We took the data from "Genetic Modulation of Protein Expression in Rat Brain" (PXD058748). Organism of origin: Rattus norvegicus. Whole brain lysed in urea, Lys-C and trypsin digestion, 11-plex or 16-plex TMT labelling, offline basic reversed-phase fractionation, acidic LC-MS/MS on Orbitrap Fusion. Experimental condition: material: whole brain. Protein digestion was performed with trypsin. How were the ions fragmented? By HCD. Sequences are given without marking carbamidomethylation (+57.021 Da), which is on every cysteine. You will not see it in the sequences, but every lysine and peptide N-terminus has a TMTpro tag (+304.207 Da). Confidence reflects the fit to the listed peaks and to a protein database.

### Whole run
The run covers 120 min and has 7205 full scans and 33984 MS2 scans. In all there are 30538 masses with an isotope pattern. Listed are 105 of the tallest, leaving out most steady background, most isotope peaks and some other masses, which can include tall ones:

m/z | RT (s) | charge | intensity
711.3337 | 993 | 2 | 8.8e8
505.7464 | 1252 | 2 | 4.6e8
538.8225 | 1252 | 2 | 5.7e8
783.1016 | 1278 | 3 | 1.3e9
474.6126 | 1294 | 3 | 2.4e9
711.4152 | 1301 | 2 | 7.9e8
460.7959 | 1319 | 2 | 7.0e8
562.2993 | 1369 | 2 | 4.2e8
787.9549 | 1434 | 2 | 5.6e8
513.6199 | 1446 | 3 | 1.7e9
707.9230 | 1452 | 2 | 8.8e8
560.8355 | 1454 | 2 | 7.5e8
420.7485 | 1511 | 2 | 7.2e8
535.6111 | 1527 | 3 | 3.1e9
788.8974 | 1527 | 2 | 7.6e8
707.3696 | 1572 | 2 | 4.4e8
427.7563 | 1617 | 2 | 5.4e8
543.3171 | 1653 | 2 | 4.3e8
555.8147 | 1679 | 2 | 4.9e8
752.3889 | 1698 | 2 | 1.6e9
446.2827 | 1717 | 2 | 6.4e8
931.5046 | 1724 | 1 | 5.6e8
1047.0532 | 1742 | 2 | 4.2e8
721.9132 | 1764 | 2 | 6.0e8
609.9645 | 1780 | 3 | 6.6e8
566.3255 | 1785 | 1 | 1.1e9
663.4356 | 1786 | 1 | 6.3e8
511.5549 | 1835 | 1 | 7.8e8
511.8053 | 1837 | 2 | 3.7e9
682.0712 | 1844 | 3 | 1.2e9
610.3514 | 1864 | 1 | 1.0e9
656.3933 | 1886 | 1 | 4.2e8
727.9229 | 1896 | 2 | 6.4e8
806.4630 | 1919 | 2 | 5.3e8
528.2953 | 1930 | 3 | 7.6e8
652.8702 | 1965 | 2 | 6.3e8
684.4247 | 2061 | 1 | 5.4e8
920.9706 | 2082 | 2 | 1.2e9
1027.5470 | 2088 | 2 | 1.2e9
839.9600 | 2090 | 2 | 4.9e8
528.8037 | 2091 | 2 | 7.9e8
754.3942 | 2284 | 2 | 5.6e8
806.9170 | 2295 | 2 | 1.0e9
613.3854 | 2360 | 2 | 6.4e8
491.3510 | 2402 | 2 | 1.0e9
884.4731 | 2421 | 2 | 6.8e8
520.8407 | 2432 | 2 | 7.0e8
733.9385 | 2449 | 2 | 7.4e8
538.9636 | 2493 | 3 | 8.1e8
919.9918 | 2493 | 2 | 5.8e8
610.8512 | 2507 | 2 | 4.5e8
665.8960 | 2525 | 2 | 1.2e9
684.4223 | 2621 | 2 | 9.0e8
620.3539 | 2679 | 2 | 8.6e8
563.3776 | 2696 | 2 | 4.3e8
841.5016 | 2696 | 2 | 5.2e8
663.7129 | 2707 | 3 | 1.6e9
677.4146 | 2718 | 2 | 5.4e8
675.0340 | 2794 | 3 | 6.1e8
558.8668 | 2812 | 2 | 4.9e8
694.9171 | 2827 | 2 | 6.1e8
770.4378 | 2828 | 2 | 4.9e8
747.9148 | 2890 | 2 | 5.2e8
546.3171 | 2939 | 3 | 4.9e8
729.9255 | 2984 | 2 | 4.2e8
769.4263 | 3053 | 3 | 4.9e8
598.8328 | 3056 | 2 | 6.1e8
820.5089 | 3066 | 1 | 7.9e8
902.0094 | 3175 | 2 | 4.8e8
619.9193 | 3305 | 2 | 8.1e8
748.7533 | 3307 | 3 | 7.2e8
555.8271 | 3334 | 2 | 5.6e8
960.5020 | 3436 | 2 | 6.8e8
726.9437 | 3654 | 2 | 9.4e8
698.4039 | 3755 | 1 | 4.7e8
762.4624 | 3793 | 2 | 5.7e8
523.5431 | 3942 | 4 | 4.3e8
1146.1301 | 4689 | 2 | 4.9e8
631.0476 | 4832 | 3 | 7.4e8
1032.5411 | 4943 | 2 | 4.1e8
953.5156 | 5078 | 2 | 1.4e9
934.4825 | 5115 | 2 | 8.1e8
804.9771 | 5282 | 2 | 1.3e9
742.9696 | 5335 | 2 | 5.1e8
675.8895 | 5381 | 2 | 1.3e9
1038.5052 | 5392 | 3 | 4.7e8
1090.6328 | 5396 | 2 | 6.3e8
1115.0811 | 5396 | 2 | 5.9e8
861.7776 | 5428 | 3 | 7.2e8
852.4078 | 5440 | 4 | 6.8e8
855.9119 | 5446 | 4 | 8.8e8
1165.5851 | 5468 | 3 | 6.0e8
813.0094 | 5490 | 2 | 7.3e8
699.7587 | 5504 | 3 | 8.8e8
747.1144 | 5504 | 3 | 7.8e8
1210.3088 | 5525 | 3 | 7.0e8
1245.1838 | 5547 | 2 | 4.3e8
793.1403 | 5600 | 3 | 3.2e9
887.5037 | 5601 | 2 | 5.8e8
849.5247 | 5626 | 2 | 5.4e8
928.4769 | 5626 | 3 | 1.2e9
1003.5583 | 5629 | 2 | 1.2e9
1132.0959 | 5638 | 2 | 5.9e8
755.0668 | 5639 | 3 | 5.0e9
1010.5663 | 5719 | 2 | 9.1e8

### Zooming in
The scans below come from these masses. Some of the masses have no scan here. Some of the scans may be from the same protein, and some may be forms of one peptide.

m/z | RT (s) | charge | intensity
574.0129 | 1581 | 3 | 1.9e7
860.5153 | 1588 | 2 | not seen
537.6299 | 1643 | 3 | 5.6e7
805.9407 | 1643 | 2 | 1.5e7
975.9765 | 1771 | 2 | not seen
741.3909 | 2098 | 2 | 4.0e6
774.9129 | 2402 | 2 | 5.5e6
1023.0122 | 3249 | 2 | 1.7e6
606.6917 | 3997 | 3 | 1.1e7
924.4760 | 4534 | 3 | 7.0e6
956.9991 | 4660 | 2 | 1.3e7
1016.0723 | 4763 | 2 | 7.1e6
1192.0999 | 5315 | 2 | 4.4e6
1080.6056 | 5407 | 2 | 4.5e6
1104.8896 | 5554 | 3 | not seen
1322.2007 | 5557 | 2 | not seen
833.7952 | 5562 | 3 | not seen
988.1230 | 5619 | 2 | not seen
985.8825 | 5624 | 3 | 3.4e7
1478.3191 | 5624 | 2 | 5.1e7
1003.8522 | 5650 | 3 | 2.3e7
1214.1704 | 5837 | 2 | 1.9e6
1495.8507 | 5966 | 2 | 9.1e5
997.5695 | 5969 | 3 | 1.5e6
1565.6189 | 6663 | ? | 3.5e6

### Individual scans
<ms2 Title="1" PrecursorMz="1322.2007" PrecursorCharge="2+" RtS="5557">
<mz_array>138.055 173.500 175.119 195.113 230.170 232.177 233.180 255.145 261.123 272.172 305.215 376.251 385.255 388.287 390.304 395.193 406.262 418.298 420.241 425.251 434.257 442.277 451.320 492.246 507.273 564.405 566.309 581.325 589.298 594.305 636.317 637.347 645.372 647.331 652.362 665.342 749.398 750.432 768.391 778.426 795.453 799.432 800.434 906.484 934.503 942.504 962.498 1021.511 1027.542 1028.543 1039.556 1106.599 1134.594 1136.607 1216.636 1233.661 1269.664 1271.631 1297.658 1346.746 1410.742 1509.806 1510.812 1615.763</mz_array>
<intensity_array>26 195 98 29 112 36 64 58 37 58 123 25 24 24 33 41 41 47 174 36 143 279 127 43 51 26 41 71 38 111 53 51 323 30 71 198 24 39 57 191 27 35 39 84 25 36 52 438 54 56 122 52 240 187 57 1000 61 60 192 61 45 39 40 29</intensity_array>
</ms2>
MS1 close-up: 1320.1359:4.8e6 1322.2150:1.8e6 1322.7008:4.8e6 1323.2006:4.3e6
Candidate peptides:
1. DSSALQDLYIPPPPAEPYIPR | 99%
From: Connector enhancer of kinase suppressor of ras 2 (Cnksr2, Q9Z1T4)
Peak identities:
y(1)	175.119
y(2)	272.172
y(3)	385.255
y(5)	645.372
y(8)	942.504
y(9)	1039.556
y(10)	1136.607
y(11)	1233.661
y(12)	1346.746
y(13)	1509.806
b(1)	420.241
b(2)	507.273
b(3)	594.305
b(4)	665.342
b(5)	778.426
b(6)	906.484
b(7)	1021.511
b(8)	1134.594
b(9)	1297.658
b(10)	1410.742
y(2)-NH3	255.145
y(11)-NH3	1216.636
b(4)-H2O	647.331
a(3)	566.309
a(4)	637.347
a(5)	750.432
a(8)	1106.599
a(9)	1269.664
int. PP	195.113
int. PY	261.123
int. PPAE	395.193
int. PPPAE	492.246
int. PPPPAE	589.298
cleaved tag	305.215
y(13) M+1	1510.812

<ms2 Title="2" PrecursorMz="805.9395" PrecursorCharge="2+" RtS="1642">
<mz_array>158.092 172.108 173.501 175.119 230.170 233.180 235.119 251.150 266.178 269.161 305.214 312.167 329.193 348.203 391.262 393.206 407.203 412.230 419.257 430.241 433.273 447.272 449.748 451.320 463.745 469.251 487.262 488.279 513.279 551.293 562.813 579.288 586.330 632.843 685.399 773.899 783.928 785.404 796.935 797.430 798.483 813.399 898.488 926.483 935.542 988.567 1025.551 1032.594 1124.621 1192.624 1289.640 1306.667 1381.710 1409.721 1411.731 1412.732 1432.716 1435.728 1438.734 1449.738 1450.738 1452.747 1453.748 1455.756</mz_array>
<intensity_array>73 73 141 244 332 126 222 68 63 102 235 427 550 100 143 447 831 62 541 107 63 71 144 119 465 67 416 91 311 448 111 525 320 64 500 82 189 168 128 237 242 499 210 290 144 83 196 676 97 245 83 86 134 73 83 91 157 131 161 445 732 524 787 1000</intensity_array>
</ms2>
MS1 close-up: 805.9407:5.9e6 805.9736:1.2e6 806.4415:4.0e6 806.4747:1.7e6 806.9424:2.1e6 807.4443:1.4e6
Candidate peptides:
1. NCPHIVVGTPGR | 99%
From: Spliceosome RNA helicase Ddx39b (Ddx39b, Q63413)
Peak identities:
y(1)	175.119
y(3)	329.193
y(4)	430.241
y(5)	487.262
y(6)	586.330
y(7)	685.399
y(8)	798.483
y(9)	935.542
y(10)	1032.594
y(11)	1192.624
b(1)	419.257
b(2)	579.288
b(4)	813.399
b(5)	926.483
b(6)	1025.551
b(6)++	513.279
b(7)	1124.621
b(7)++	562.813
y(1)-NH3	158.092
y(3)-NH3	312.167
y(4)-H2O	412.230
y(5)-H2O	469.251
b(9)-H2O++	632.843
a(1)	391.262
a(2)	551.293
a(4)	785.404
a(5)	898.488
parent-H2O++	796.935
parent-NH3++	797.430
int. PH	235.119
int. HI	251.150
int. PHI	348.203
int. PHIV	447.272
cleaved tag	305.214

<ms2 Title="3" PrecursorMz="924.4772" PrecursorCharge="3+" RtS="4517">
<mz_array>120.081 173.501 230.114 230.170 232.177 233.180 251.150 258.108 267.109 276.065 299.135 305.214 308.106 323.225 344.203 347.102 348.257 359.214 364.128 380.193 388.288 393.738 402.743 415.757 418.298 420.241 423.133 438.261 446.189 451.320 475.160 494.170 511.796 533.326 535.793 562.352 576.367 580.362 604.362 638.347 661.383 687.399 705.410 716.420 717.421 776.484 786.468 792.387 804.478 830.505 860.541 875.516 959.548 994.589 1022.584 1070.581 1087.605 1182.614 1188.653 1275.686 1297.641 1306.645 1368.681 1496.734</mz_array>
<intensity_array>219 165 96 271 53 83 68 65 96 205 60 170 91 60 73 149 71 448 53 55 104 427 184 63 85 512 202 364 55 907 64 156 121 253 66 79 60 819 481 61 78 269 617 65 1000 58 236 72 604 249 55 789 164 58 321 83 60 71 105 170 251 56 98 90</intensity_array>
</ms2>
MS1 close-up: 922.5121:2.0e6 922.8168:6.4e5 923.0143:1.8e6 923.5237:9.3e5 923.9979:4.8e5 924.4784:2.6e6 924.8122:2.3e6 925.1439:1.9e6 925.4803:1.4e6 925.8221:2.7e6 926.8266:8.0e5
Candidate peptides:
1. DLATVAFCDAQSTQEIHEK | 99%
From: C-terminal-binding protein 2 (Ctbp2, Q9EQH5)
Peak identities:
y(1)	451.320
y(2)	580.362
y(3)	717.421
y(3)++	359.214
y(4)	830.505
y(4)++	415.757
y(5)	959.548
y(6)	1087.605
y(7)	1188.653
y(8)	1275.686
y(8)++	638.347
b(1)	420.241
b(2)	533.326
b(3)	604.362
b(4)	705.410
b(5)	804.478
b(6)	875.516
b(7)	1022.584
b(8)	1182.614
b(9)	1297.641
b(10)	1368.681
b(11)	1496.734
y(2)-H2O	562.352
y(6)-NH3	1070.581
y(6)-NH3++	535.793
b(4)-H2O	687.399
b(5)-H2O	786.468
a(3)	576.367
a(5)	776.484
a(7)	994.589
int. TQ	230.114
int. IH	251.150
int. QE	258.108
int. HE	267.109
int. CD	276.065
int. FC	308.106
int. CDA	347.102
int. EIH	380.193
int. FCD	423.133
int. STQE	446.189
int. CDAQ	475.160
int. AFCD	494.170
imm(F)	120.081
cleaved tag	305.214

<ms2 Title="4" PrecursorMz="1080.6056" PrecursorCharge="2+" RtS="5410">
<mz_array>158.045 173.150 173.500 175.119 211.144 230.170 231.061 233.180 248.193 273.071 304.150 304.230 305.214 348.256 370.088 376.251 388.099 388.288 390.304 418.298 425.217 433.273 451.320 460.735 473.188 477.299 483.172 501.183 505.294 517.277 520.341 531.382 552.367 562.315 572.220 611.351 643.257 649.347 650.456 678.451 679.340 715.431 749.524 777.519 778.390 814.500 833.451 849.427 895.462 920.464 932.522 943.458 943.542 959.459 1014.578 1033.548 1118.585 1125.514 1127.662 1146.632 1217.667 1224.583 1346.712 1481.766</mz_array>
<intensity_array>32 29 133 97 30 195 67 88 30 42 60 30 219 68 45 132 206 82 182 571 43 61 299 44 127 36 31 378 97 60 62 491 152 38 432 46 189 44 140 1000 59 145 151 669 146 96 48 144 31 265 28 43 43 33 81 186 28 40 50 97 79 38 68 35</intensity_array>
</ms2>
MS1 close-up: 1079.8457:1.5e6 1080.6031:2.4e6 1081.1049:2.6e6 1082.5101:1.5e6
Candidate peptides:
1. AEGSEAALLAEVYTK | 99%
From: ATP-binding cassette sub-family F member 3 (Abcf3, Q66H39)
Peak identities:
y(1)	451.320
y(2)	552.367
y(3)	715.431
y(4)	814.500
y(5)	943.542
y(6)	1014.578
y(7)	1127.662
b(1)	376.251
b(2)	505.294
b(3)	562.315
b(4)	649.347
b(5)	778.390
b(6)	849.427
b(7)	920.464
b(8)	1033.548
b(9)	1146.632
b(10)	1217.667
b(11)	1346.712
a(1)	348.256
a(2)	477.299
cleaved tag	305.214

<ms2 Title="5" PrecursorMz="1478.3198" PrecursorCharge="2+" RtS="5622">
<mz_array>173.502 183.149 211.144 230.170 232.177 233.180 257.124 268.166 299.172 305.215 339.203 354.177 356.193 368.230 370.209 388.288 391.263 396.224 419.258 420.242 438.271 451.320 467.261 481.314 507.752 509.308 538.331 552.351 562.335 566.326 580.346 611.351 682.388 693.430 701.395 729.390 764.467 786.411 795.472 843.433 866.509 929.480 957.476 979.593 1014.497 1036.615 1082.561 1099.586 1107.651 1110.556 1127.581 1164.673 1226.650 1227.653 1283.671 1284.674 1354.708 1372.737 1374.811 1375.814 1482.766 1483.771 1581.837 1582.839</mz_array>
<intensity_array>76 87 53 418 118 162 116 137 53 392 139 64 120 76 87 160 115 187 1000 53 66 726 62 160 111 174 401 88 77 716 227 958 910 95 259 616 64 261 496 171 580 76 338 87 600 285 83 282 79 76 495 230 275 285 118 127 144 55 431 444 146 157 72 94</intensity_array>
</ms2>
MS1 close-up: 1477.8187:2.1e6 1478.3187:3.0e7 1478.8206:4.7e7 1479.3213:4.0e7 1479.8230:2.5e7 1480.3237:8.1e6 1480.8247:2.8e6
Candidate peptides:
1. NFYGGNGIVGAQVPLGAGIALACK | 99%
From: Pyruvate dehydrogenase E1 component subunit alpha, somatic form, mitochondrial (Pdha1, P26284)
Peak identities:
y(1)	451.320
y(2)	611.351
y(3)	682.388
y(4)	795.472
y(5)	866.509
y(6)	979.593
y(7)	1036.615
y(8)	1107.651
y(9)	1164.673
y(11)	1374.811
b(1)	419.258
b(2)	566.326
b(3)	729.390
b(4)	786.411
b(5)	843.433
b(6)	957.476
b(7)	1014.497
b(8)	1127.581
b(9)	1226.650
b(10)	1283.671
b(11)	1354.708
b(12)	1482.766
b(13)	1581.837
b(8)-NH3	1110.556
a(1)	391.263
a(2)	538.331
a(3)	701.395
a(6)	929.480
a(8)	1099.586
int. PL-CO	183.149
int. PL	211.144
int. GAQ	257.124
int. PLG	268.166
int. AQV	299.172
int. PLGA	339.203
int. VGAQ	356.193
int. AQVP	396.224
int. QVPL	438.271
int. PLGAGI	509.308
cleaved tag	305.215
b(9) M+1	1227.653
b(10) M+1	1284.674
y(11) M+1	1375.814
b(12) M+1	1483.771
b(13) M+1	1582.839

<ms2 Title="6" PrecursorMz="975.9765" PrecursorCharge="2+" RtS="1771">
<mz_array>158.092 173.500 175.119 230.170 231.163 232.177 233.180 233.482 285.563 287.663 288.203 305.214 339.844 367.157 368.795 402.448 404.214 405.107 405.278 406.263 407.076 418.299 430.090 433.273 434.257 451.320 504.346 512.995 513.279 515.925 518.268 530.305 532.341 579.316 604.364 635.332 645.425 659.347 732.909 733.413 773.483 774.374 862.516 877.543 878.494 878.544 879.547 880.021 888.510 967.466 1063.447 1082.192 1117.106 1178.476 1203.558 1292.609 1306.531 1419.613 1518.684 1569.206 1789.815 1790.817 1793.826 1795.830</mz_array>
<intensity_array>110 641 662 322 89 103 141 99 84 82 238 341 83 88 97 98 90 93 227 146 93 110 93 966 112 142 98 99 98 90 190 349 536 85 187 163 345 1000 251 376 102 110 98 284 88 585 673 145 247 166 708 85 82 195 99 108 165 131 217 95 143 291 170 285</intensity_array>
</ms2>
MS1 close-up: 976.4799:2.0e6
Candidate peptides:
1. QVIQDCEDENIQR | 98%
From: Integrin alpha-1 (Itga1, P18614)
Peak identities:
y(1)	175.119
y(4)	530.305
y(5)	659.347
y(6)	774.374
y(8)	1063.447
y(9)	1178.476
y(10)	1306.531
y(11)	1419.613
y(12)	1518.684
b(1)	433.273
b(2)	532.341
b(3)	645.425
b(4)	773.483
b(5)	888.510
b(8)	1292.609
y(1)-NH3	158.092
y(4)-NH3	513.279
a(1)	405.278
a(2)	504.346
parent-NH3++	967.466
int. DCE	405.107
cleaved tag	305.214

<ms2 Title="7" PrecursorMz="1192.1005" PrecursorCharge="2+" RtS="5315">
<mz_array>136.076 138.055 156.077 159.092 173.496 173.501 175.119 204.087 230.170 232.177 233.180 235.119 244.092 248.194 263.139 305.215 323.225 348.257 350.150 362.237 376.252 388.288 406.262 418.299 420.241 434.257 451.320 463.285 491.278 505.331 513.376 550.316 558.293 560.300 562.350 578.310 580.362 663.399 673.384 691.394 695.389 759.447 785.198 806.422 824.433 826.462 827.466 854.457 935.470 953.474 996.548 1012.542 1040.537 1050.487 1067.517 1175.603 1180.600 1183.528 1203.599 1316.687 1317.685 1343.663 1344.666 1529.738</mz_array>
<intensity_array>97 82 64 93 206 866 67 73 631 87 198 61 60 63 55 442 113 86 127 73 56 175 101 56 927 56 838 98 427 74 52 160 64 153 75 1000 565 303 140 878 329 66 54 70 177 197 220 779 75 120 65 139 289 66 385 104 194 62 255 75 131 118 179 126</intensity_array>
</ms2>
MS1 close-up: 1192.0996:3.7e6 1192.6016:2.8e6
Candidate peptides:
1. DASLYWYINEEDEK | 99%
From: Connector enhancer of kinase suppressor of ras 2 (Cnksr2, Q9Z1T4)
Peak identities:
y(1)	451.320
y(2)	580.362
y(3)	695.389
y(4)	824.433
y(5)	953.474
y(6)	1067.517
y(7)	1180.600
y(8)	1343.663
y(9)	1529.738
b(1)	420.241
b(2)	491.278
b(3)	578.310
b(4)	691.394
b(5)	854.457
b(6)	1040.537
b(7)	1203.599
b(8)	1316.687
y(2)-H2O	562.350
y(4)-H2O	806.422
y(5)-H2O	935.470
y(6)-NH3	1050.487
b(3)-H2O	560.300
b(4)-H2O	673.384
a(2)	463.285
a(3)	550.316
a(4)	663.399
a(5)	826.462
a(6)	1012.542
a(7)	1175.603
int. NE	244.092
int. YW	350.150
imm(Y)	136.076
imm(W)	159.092
cleaved tag	305.215
y(8) M+1	1344.666

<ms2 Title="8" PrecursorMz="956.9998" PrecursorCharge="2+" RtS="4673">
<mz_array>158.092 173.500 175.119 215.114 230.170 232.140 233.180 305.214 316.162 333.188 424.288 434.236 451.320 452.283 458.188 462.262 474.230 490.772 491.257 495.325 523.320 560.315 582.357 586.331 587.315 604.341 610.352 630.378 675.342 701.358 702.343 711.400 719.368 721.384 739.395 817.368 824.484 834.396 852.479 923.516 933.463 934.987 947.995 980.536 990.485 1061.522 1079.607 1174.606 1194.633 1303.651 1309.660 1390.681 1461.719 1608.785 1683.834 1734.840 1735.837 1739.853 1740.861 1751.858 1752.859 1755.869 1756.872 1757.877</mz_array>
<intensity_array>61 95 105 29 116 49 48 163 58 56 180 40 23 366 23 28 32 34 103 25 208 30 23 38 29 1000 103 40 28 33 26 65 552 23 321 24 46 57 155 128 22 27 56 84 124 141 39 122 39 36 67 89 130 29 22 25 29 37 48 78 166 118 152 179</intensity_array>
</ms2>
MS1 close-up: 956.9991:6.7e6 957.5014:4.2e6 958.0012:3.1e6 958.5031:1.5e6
Candidate peptides:
1. FASEIAGVDDLGTTGR | 99%
From: NADH-ubiquinone oxidoreductase 75 kDa subunit, mitochondrial (Ndufs1, Q66HF1)
Peak identities:
y(1)	175.119
y(2)	232.140
y(3)	333.188
y(4)	434.236
y(5)	491.257
y(6)	604.341
y(7)	719.368
y(8)	834.396
y(9)	933.463
y(10)	990.485
y(11)	1061.522
y(12)	1174.606
y(13)	1303.651
y(14)	1390.681
y(15)	1461.719
b(1)	452.283
b(2)	523.320
b(3)	610.352
b(4)	739.395
b(5)	852.479
b(6)	923.516
b(7)	980.536
b(8)	1079.607
b(9)	1194.633
b(10)	1309.660
y(1)-NH3	158.092
y(2)-NH3	215.114
y(3)-NH3	316.162
y(5)-NH3	474.230
y(6)-H2O	586.331
y(6)-NH3	587.315
y(7)-H2O	701.358
y(7)-NH3	702.343
y(8)-NH3	817.368
b(4)-H2O	721.384
a(1)	424.288
a(2)	495.325
a(3)	582.357
a(4)	711.400
a(5)	824.484
parent-H2O++	947.995
cleaved tag	305.214

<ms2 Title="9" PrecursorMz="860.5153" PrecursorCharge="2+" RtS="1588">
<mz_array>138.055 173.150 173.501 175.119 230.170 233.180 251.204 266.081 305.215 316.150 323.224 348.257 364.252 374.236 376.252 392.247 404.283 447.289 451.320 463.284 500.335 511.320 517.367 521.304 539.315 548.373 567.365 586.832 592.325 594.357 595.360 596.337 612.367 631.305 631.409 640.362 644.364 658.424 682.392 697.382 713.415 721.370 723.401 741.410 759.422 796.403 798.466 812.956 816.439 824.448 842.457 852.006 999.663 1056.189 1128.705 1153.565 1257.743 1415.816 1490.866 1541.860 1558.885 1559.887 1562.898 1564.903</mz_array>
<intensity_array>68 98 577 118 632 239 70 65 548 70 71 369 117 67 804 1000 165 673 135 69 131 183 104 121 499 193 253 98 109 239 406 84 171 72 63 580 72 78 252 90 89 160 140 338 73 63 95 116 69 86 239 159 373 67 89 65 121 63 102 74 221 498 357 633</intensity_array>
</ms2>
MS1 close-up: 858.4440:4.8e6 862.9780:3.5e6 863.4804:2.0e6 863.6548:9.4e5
Candidate peptides:
1. SAEEPVVRPK | 99%
From: RING-type E3 ubiquitin transferase (Pja1, A0A8I6AEG5)
Peak identities:
y(1)	451.320
y(2)	548.373
y(6)	999.663
y(6)++	500.335
y(7)	1128.705
y(8)	1257.743
b(1)	392.247
b(2)	463.284
b(3)	592.325
b(4)	721.370
b(8)++	586.832
a(1)	364.252
parent-NH3++	852.006
cleaved tag	305.215

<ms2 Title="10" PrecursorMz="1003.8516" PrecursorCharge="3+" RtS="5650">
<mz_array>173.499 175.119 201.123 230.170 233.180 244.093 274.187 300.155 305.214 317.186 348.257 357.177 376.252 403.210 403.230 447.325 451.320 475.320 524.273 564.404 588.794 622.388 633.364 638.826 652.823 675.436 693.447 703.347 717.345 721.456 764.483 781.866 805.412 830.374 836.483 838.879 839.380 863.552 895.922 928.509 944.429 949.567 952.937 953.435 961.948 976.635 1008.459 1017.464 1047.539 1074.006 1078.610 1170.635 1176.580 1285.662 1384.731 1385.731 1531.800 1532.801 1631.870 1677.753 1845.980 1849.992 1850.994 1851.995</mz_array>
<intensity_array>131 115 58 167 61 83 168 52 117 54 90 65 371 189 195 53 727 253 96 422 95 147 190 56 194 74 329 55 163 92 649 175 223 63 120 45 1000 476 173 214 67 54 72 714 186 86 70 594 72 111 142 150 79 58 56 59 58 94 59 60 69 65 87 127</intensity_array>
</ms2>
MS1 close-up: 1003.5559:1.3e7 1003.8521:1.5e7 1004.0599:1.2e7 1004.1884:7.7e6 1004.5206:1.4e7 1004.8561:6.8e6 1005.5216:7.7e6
Candidate peptides:
1. RGDGDLEEQEEDIDQIVAEIK | 99%
From: Amyloid-beta A4 precursor protein-binding family A member 2 (Apba2, O35431)
Peak identities:
y(1)	451.320
y(2)	564.404
y(3)	693.447
y(4)	764.483
y(5)	863.552
y(6)	976.635
b(3)	633.364
b(3)++	317.186
b(5)	805.412
b(5)++	403.210
b(7)	1047.539
b(7)++	524.273
b(8)	1176.580
b(8)++	588.794
b(9)++	652.823
b(10)++	717.345
b(11)++	781.866
b(12)	1677.753
b(12)++	839.380
b(13)++	895.922
b(14)++	953.435
b(15)++	1017.464
b(16)++	1074.006
y(3)-H2O	675.436
b(12)-H2O++	830.374
b(14)-H2O++	944.429
b(15)-H2O++	1008.459
int. DQ	244.093
int. VAE	300.155
int. IDQ	357.177
cleaved tag	305.214
Probably co-isolated: AVFVDLEPTVIDEVR (2+), giving y(1) 175.119, y(2) 274.187, y(3) 403.230, b(2) 475.320, b(3) 622.388, b(4) 721.456, b(5) 836.483, y(8) 928.509, b(6) 949.567, b(7) 1078.610, y(10) 1170.635, y(11) 1285.662, y(12) 1384.731, y(13) 1531.800

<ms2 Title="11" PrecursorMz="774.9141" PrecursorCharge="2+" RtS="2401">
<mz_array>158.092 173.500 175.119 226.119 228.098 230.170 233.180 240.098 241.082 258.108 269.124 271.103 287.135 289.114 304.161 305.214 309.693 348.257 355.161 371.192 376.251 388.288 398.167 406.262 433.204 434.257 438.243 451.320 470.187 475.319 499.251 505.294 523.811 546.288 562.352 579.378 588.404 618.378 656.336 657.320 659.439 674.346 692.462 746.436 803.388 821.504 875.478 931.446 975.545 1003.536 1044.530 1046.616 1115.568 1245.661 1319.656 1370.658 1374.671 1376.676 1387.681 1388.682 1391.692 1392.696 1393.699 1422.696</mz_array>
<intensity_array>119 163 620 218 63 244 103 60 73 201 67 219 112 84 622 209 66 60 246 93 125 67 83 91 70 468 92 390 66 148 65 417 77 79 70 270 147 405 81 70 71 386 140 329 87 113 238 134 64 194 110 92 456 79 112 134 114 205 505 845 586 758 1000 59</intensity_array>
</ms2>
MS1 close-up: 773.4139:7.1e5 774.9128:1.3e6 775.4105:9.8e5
Candidate peptides:
1. EALQEQLEER | 99%
From: Golgin subfamily A member 4 (Golga4, Q5U4E6)
Peak identities:
y(1)	175.119
y(2)	304.161
y(3)	433.204
y(4)	546.288
y(5)	674.346
y(6)	803.388
y(7)	931.446
y(8)	1044.530
y(9)	1115.568
b(1)	434.257
b(2)	505.294
b(3)	618.378
b(4)	746.436
b(5)	875.478
b(6)	1003.536
b(8)	1245.661
y(1)-NH3	158.092
y(2)-NH3	287.135
y(5)-H2O	656.336
y(5)-NH3	657.320
a(1)	406.262
a(6)	975.545
int. LQE	371.192
int. LQEQ	499.251
cleaved tag	305.214

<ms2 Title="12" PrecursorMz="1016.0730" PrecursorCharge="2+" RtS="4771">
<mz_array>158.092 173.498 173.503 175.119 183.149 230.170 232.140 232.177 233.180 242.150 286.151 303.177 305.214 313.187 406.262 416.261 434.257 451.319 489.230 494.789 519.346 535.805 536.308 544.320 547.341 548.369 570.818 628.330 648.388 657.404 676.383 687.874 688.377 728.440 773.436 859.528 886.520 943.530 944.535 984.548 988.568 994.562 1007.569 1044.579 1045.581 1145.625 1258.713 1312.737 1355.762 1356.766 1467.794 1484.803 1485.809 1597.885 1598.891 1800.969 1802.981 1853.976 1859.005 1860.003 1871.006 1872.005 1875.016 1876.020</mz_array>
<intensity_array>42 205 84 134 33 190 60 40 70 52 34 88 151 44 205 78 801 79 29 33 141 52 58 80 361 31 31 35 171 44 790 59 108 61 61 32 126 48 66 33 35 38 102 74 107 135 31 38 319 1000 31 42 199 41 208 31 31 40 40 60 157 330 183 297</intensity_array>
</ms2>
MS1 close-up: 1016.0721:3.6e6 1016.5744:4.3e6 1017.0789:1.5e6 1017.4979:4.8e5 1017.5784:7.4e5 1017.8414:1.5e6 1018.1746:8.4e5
Candidate peptides:
1. ELEPITTSQALQIAGR | 99%
From: ATP-dependent RNA helicase SUPV3L1, mitochondrial (Supv3l1, Q5EBA1)
Peak identities:
y(1)	175.119
y(2)	232.140
y(3)	303.177
y(4)	416.261
y(5)	544.320
y(6)	657.404
y(7)	728.440
y(9)	943.530
y(10)	1044.579
y(11)	1145.625
y(12)	1258.713
y(13)	1355.762
y(14)	1484.803
y(15)	1597.885
b(1)	434.257
b(2)	547.341
b(3)	676.383
b(4)	773.436
b(5)	886.520
y(1)-NH3	158.092
y(3)-NH3	286.151
a(1)	406.262
a(2)	519.346
a(3)	648.388
parent-NH3++	1007.569
int. LQ	242.150
int. QAL	313.187
int. PITTSQ	628.330
cleaved tag	305.214

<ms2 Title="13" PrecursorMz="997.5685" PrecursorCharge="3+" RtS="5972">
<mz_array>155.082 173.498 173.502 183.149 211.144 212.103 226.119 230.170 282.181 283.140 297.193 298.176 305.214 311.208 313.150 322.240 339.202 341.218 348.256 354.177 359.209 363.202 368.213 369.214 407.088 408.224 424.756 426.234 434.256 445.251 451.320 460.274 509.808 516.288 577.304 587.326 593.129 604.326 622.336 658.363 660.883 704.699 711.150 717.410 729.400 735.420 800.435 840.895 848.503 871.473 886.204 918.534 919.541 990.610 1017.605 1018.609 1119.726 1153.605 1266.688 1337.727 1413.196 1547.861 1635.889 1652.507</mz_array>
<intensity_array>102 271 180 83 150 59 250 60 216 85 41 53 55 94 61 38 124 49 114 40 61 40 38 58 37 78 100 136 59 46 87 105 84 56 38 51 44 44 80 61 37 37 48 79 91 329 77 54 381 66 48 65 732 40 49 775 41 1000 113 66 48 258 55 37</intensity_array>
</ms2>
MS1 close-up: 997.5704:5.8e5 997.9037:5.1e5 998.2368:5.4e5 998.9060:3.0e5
Candidate peptides:
1. ETSLLAVPGALSPLAIPNAAAAAAAAAAGR | 99%
From: Polypyrimidine tract-binding protein 2 (Ptbp2, Q66H20)
Peak identities:
y(5)	445.251
y(6)	516.288
y(7)	587.326
y(8)	658.363
y(9)	729.400
y(10)	800.435
y(11)	871.473
y(14)	1153.605
y(14)++	577.304
y(15)	1266.688
y(16)	1337.727
y(18)	1547.861
b(1)	434.256
b(3)	622.336
b(4)	735.420
b(5)	848.503
b(6)	919.541
b(7)	1018.609
b(3)-H2O	604.326
b(4)-H2O	717.410
a(7)	990.610
int. PG	155.082
int. PL-CO	183.149
int. PL	211.144
int. PN	212.103
int. PGA	226.119
int. PLA	282.181
int. PNA	283.140
int. LSP	298.176
int. PGAL	339.202
int. PNAA	354.177
int. ALSP	369.214
int. PGALS	426.234
cleaved tag	305.214

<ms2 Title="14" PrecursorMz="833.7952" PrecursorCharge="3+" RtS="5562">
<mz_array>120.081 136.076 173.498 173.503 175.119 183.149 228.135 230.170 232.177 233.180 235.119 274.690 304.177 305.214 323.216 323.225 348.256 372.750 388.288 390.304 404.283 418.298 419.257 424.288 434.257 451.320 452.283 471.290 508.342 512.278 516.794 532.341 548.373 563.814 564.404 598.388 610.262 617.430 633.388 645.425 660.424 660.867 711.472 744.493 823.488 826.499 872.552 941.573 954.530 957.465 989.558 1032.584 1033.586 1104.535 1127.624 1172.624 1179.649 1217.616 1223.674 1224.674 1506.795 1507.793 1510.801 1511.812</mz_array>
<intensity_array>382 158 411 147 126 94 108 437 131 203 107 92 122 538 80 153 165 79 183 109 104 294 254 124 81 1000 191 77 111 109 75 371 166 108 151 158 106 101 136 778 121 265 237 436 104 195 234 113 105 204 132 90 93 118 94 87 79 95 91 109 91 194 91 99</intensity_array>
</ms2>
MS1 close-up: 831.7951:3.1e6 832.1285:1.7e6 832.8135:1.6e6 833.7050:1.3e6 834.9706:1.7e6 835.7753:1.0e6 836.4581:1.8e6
Candidate peptides:
1. NLLVQCFPPHYDIFK | 99%
From: Exocyst complex component 3 (Exoc3, Q62825)
Peak identities:
y(1)	451.320
y(2)	598.388
y(3)	711.472
y(4)	826.499
y(5)	989.558
y(6)++	563.814
y(7)	1223.674
y(8)++	660.867
b(1)	419.257
b(2)	532.341
b(3)	645.425
b(4)	744.493
b(5)	872.552
b(6)	1032.584
b(7)	1179.649
a(3)	617.430
int. VQ	228.135
int. PH	235.119
int. PPHYD	610.262
imm(F)	120.081
imm(Y)	136.076
cleaved tag	305.214
b(6) M+1	1033.586
y(7) M+1	1224.674

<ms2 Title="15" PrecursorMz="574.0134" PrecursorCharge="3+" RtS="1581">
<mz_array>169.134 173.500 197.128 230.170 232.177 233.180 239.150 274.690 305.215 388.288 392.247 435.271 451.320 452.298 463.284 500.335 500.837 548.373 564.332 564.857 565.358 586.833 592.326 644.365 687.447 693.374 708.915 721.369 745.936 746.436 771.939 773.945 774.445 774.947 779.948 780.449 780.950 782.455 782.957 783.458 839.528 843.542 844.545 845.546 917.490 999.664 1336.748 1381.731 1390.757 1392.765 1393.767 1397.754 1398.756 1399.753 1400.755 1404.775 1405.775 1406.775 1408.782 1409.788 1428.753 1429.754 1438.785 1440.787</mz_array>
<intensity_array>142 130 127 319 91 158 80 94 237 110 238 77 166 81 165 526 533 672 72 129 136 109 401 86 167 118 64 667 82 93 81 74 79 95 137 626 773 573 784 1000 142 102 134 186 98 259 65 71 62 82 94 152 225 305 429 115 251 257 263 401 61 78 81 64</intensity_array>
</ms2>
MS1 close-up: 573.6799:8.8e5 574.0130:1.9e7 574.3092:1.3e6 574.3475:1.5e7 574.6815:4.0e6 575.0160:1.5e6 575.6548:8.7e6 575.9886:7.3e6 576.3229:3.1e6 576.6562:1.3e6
Same neutral mass as scan 9, in a different charge state and at about the same time. Recurring here: that scan's b(2), b(3), b(4), b(8)++, y(1), y(2), y(6) and y(6)++.
Candidate peptides:
1. SAEEPVVRPK | 99%
From: RING-type E3 ubiquitin transferase (Pja1, A0A8I6AEG5)
Peak identities:
y(1)	451.320
y(2)	548.373
y(2)++	274.690
y(6)	999.664
y(6)++	500.335
y(7)++	564.857
b(1)	392.247
b(2)	463.284
b(3)	592.326
b(4)	721.369
b(6)	917.490
b(8)++	586.833
y(3)-NH3	687.447
a(3)	564.332
a(4)	693.374
int. PVVR	452.298
cleaved tag	305.215
y(6)++ M+1	500.837
y(7)++ M+1	565.358

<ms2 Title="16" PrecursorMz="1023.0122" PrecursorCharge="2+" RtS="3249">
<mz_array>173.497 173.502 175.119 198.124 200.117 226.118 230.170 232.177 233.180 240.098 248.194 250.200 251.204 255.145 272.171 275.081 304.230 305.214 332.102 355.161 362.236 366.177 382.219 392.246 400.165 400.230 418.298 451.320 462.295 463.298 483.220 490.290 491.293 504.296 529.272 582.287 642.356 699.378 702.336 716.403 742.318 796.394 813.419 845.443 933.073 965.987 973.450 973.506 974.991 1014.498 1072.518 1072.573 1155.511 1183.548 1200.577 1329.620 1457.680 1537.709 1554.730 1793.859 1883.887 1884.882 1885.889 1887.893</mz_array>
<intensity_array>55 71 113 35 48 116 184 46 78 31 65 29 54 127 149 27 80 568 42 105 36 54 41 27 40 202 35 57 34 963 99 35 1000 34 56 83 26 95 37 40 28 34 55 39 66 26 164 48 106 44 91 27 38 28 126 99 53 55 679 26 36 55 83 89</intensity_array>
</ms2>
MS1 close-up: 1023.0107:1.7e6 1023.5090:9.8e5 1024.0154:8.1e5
Candidate peptides:
1. WPQEQVCNGLEQPR | 99%
From: Amyloid-beta A4 precursor protein-binding family A member 2 (Apba2, O35431)
Peak identities:
y(1)	175.119
y(2)	272.171
y(3)	400.230
y(4)	529.272
y(5)	642.356
y(6)	699.378
y(7)	813.419
y(8)	973.450
y(9)	1072.518
y(10)	1200.577
y(11)	1329.620
y(12)	1457.680
y(13)	1554.730
b(1)	491.293
b(3)	716.403
b(4)	845.443
b(5)	973.506
b(6)	1072.573
y(2)-NH3	255.145
y(3)-H2O	382.219
y(7)-NH3	796.394
y(10)-NH3	1183.548
y(13)-NH3	1537.709
a(1)	463.298
parent-NH3++	1014.498
int. PQ-CO	198.124
int. PQ	226.118
int. CN	275.081
int. CNG	332.102
int. PQE	355.161
int. PQEQ	483.220
int. PQEQV	582.287
int. PQEQVC	742.318
cleaved tag	305.214

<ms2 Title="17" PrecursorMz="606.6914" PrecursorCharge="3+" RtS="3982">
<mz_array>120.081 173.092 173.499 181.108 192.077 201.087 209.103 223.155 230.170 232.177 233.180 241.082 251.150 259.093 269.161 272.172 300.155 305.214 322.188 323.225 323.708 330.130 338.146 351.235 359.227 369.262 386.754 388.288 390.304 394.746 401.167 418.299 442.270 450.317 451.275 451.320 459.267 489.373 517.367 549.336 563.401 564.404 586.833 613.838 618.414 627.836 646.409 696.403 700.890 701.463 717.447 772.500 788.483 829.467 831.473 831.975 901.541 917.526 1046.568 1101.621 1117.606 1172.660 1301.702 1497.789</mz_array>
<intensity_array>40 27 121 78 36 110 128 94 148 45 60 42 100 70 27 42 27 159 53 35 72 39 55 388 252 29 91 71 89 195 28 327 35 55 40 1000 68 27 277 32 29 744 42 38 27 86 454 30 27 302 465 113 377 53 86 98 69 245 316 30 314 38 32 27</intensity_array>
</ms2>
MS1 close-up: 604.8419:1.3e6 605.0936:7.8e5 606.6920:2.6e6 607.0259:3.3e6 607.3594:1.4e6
Candidate peptides:
1. LVEAAEEAHLK | 99%
From: Voltage-dependent calcium channel subunit alpha-2/delta-3 (Cacna2d3, Q8CFG5)
Peak identities:
y(1)	451.320
y(2)	564.404
y(3)	701.463
y(3)++	351.235
y(4)	772.500
y(4)++	386.754
y(5)	901.541
y(5)++	451.275
y(7)	1101.621
y(8)	1172.660
y(8)++	586.833
y(9)	1301.702
y(10)++	700.890
b(1)	418.299
b(2)	517.367
b(3)	646.409
b(4)	717.447
b(5)	788.483
b(6)	917.526
b(7)	1046.568
b(8)	1117.606
b(9)++	627.836
y(5)-H2O++	442.270
a(1)	390.304
a(2)	489.373
a(3)	618.414
int. EA-CO	173.092
int. AH-CO	181.108
int. EA	201.087
int. AH	209.103
int. HL-CO	223.155
int. EE-H2O	241.082
int. HL	251.150
int. EE	259.093
int. VEA	300.155
int. AHL	322.188
int. AEE	330.130
int. EAH	338.146
int. EAAE	401.167
cleaved tag	305.214

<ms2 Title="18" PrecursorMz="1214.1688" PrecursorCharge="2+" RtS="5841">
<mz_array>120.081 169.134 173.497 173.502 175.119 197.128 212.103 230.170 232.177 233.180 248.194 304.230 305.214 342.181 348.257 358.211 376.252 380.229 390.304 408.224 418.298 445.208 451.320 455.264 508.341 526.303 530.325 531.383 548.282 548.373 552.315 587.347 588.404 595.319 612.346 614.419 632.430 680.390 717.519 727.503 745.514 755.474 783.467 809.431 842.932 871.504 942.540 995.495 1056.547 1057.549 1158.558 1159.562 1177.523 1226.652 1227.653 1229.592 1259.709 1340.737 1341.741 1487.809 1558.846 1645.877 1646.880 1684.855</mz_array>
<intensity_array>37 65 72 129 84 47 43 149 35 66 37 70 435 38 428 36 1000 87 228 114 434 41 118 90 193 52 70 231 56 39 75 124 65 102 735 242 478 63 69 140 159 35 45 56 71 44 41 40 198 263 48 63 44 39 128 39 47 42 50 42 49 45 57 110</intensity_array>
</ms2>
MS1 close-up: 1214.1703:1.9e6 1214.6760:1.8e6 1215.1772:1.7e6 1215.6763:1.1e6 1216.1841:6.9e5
Candidate peptides:
1. APGGPVSAFLGIPFAEPPVGSR | 90%
From: Acetylcholinesterase (Ache, P37136)
Peak identities:
y(1)	175.119
y(6)	612.346
y(10)	1056.547
y(12)	1226.652
b(1)	376.252
b(3)	530.325
b(4)	587.347
b(6)	783.467
y(6)-NH3	595.319
a(1)	348.257
a(6)	755.474
int. PGG	212.103
int. IPF	358.211
int. PGGPV	408.224
int. PFAE	445.208
imm(F)	120.081
cleaved tag	305.214

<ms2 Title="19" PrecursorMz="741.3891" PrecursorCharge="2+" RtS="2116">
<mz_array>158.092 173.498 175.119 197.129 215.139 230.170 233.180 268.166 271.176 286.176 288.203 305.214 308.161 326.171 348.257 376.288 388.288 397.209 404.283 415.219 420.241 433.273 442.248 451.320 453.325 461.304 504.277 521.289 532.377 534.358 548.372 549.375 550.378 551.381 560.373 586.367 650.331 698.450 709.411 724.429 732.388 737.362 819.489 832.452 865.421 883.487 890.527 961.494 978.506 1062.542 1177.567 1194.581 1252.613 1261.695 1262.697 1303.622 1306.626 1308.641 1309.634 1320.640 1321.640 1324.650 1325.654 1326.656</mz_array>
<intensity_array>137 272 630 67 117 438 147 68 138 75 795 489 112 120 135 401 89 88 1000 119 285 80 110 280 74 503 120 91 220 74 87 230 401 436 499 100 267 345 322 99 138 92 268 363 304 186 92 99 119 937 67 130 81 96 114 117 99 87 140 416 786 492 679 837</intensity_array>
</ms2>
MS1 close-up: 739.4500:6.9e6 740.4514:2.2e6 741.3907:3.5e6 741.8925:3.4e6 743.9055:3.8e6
Candidate peptides:
1. DTESQLSELR | 99%
From: Golgin subfamily A member 4 (Golga4, Q5U4E6)
Peak identities:
y(1)	175.119
y(2)	288.203
y(4)	504.277
y(7)	832.452
y(8)	961.494
y(9)	1062.542
b(1)	420.241
b(2)	521.289
b(3)	650.331
b(4)	737.362
b(5)	865.421
b(6)	978.506
b(8)	1194.581
y(1)-NH3	158.092
y(2)-NH3	271.176
parent-H2O++	732.388
cleaved tag	305.214

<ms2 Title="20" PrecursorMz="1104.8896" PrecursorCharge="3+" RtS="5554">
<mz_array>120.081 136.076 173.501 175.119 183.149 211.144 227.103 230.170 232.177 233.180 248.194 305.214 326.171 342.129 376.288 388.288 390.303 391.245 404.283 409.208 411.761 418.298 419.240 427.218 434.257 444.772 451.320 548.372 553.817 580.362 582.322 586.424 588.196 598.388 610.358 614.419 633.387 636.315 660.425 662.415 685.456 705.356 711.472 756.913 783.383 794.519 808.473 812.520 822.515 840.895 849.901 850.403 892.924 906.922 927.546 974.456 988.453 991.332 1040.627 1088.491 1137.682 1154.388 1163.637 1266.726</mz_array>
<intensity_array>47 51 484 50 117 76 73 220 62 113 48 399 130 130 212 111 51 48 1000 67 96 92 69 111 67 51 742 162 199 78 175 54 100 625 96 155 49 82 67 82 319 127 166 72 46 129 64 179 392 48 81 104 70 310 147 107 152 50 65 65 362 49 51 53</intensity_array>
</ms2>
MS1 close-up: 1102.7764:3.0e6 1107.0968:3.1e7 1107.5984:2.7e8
Candidate peptides:
1. VPLAHPEDMDSSDNYAEPLDTIFK | 99%
From: Rho GTPase-activating protein 5 (Arhgap5, A6HBI5)
Peak identities:
y(1)	451.320
y(2)	598.388
y(3)	711.472
y(4)	812.520
y(5)	927.546
y(6)	1040.627
y(7)	1137.682
y(8)	1266.726
b(1)	404.283
b(3)	614.419
b(4)	685.456
b(5)	822.515
b(5)++	411.761
b(8)	1163.637
b(8)++	582.322
b(10)++	705.356
b(13)++	849.901
b(14)++	906.922
b(15)++	988.453
b(17)++	1088.491
b(12)-H2O++	783.383
b(13)-H2O++	840.895
a(1)	376.288
a(3)	586.424
a(5)	794.519
int. PL-CO	183.149
int. PL	211.144
int. PE	227.103
int. PLD	326.171
int. PED	342.129
int. PLAH	419.240
int. PLDT	427.218
int. PEDMD	588.196
imm(F)	120.081
imm(Y)	136.076
cleaved tag	305.214
b(13)++ M+1	850.403

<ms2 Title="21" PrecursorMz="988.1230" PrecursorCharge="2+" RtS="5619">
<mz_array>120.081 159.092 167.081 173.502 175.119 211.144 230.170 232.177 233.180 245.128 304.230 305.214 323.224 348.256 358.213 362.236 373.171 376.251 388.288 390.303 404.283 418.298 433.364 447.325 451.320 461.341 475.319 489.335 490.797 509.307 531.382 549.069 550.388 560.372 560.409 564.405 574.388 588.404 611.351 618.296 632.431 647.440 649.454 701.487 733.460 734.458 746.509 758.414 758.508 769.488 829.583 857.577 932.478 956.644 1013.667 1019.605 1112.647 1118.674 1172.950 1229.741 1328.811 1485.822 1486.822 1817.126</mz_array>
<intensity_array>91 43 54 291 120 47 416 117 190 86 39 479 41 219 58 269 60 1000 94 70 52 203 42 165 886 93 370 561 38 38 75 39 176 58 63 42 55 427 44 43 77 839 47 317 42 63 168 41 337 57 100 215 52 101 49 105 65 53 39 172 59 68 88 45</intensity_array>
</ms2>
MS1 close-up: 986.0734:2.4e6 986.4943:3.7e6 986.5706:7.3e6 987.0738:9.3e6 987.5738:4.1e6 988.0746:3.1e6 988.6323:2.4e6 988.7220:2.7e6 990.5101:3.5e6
Candidate peptides:
1. GILLGVVGTDVPVK | 99%
From: Voltage-dependent calcium channel subunit alpha-2/delta-3 (Cacna2d3, Q8CFG5)
Peak identities:
y(1)	451.320
y(2)	550.388
y(3)	647.440
y(4)	746.509
y(7)	1019.605
y(8)	1118.674
b(1)	362.236
b(2)	475.319
b(3)	588.404
b(4)	701.487
b(5)	758.508
b(6)	857.577
b(7)	956.644
b(8)	1013.667
b(10)	1229.741
b(11)	1328.811
a(2)	447.325
a(3)	560.409
a(6)	829.583
int. VGTD	373.171
cleaved tag	305.214

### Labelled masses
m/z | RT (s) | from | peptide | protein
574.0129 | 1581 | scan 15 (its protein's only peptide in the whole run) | SAEEPVVRPK | Pja1 (rests on one peptide)
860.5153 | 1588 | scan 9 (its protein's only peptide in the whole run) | SAEEPVVRPK | Pja1 (rests on one peptide)
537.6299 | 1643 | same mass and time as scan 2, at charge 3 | NCPHIVVGTPGR | Ddx39b
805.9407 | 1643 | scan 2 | NCPHIVVGTPGR | Ddx39b
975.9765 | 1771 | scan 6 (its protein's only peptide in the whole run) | QVIQDCEDENIQR | Itga1 (rests on one peptide)
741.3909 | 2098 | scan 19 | DTESQLSELR | Golga4
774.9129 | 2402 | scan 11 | EALQEQLEER | Golga4
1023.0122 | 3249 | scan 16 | WPQEQVCNGLEQPR | Apba2
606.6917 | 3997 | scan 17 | LVEAAEEAHLK | Cacna2d3
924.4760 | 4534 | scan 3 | DLATVAFCDAQSTQEIHEK | Ctbp2
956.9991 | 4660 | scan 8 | FASEIAGVDDLGTTGR | Ndufs1
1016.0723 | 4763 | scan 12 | ELEPITTSQALQIAGR | Supv3l1
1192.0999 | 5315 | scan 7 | DASLYWYINEEDEK | Cnksr2
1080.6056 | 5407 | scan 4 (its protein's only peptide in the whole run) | AEGSEAALLAEVYTK | Abcf3 (rests on one peptide)
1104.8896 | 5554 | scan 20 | VPLAHPEDMDSSDNYAEPLDTIFK | Arhgap5
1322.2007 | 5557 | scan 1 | DSSALQDLYIPPPPAEPYIPR | Cnksr2
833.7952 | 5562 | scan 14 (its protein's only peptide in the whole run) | NLLVQCFPPHYDIFK | Exoc3 (rests on one peptide)
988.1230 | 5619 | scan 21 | GILLGVVGTDVPVK | Cacna2d3
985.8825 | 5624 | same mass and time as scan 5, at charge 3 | NFYGGNGIVGAQVPLGAGIALACK | Pdha1
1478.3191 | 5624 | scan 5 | NFYGGNGIVGAQVPLGAGIALACK | Pdha1
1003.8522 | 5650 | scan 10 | RGDGDLEEQEEDIDQIVAEIK | Apba2
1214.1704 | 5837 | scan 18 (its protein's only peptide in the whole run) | APGGPVSAFLGIPFAEPPVGSR | Ache (rests on one peptide)
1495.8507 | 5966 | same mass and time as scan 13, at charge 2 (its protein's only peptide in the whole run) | ETSLLAVPGALSPLAIPNAAAAAAAAAAGR | Ptbp2 (rests on one peptide)
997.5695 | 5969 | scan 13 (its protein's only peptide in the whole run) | ETSLLAVPGALSPLAIPNAAAAAAAAAAGR | Ptbp2 (rests on one peptide)
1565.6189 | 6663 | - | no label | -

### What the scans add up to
- Scans 1 and 7: 2 peptides of Connector enhancer of kinase suppressor of ras 2 (Cnksr2, Q9Z1T4). These scans cover residues 344-364 and 600-613 of its 1032 residues.
- Scans 10 and 16: 2 peptides of Amyloid-beta A4 precursor protein-binding family A member 2 (Apba2, O35431). These scans cover residues 215-235 and 314-327 of its 750 residues.
- Scans 11 and 19: 2 peptides of Golgin subfamily A member 4 (Golga4, Q5U4E6). These scans cover residues 364-373 and 1702-1711 of its 2259 residues.
- Scans 17 and 21: 2 peptides of Voltage-dependent calcium channel subunit alpha-2/delta-3 (Cacna2d3, Q8CFG5). These scans cover residues 109-119 and 488-501 of its 1085 residues.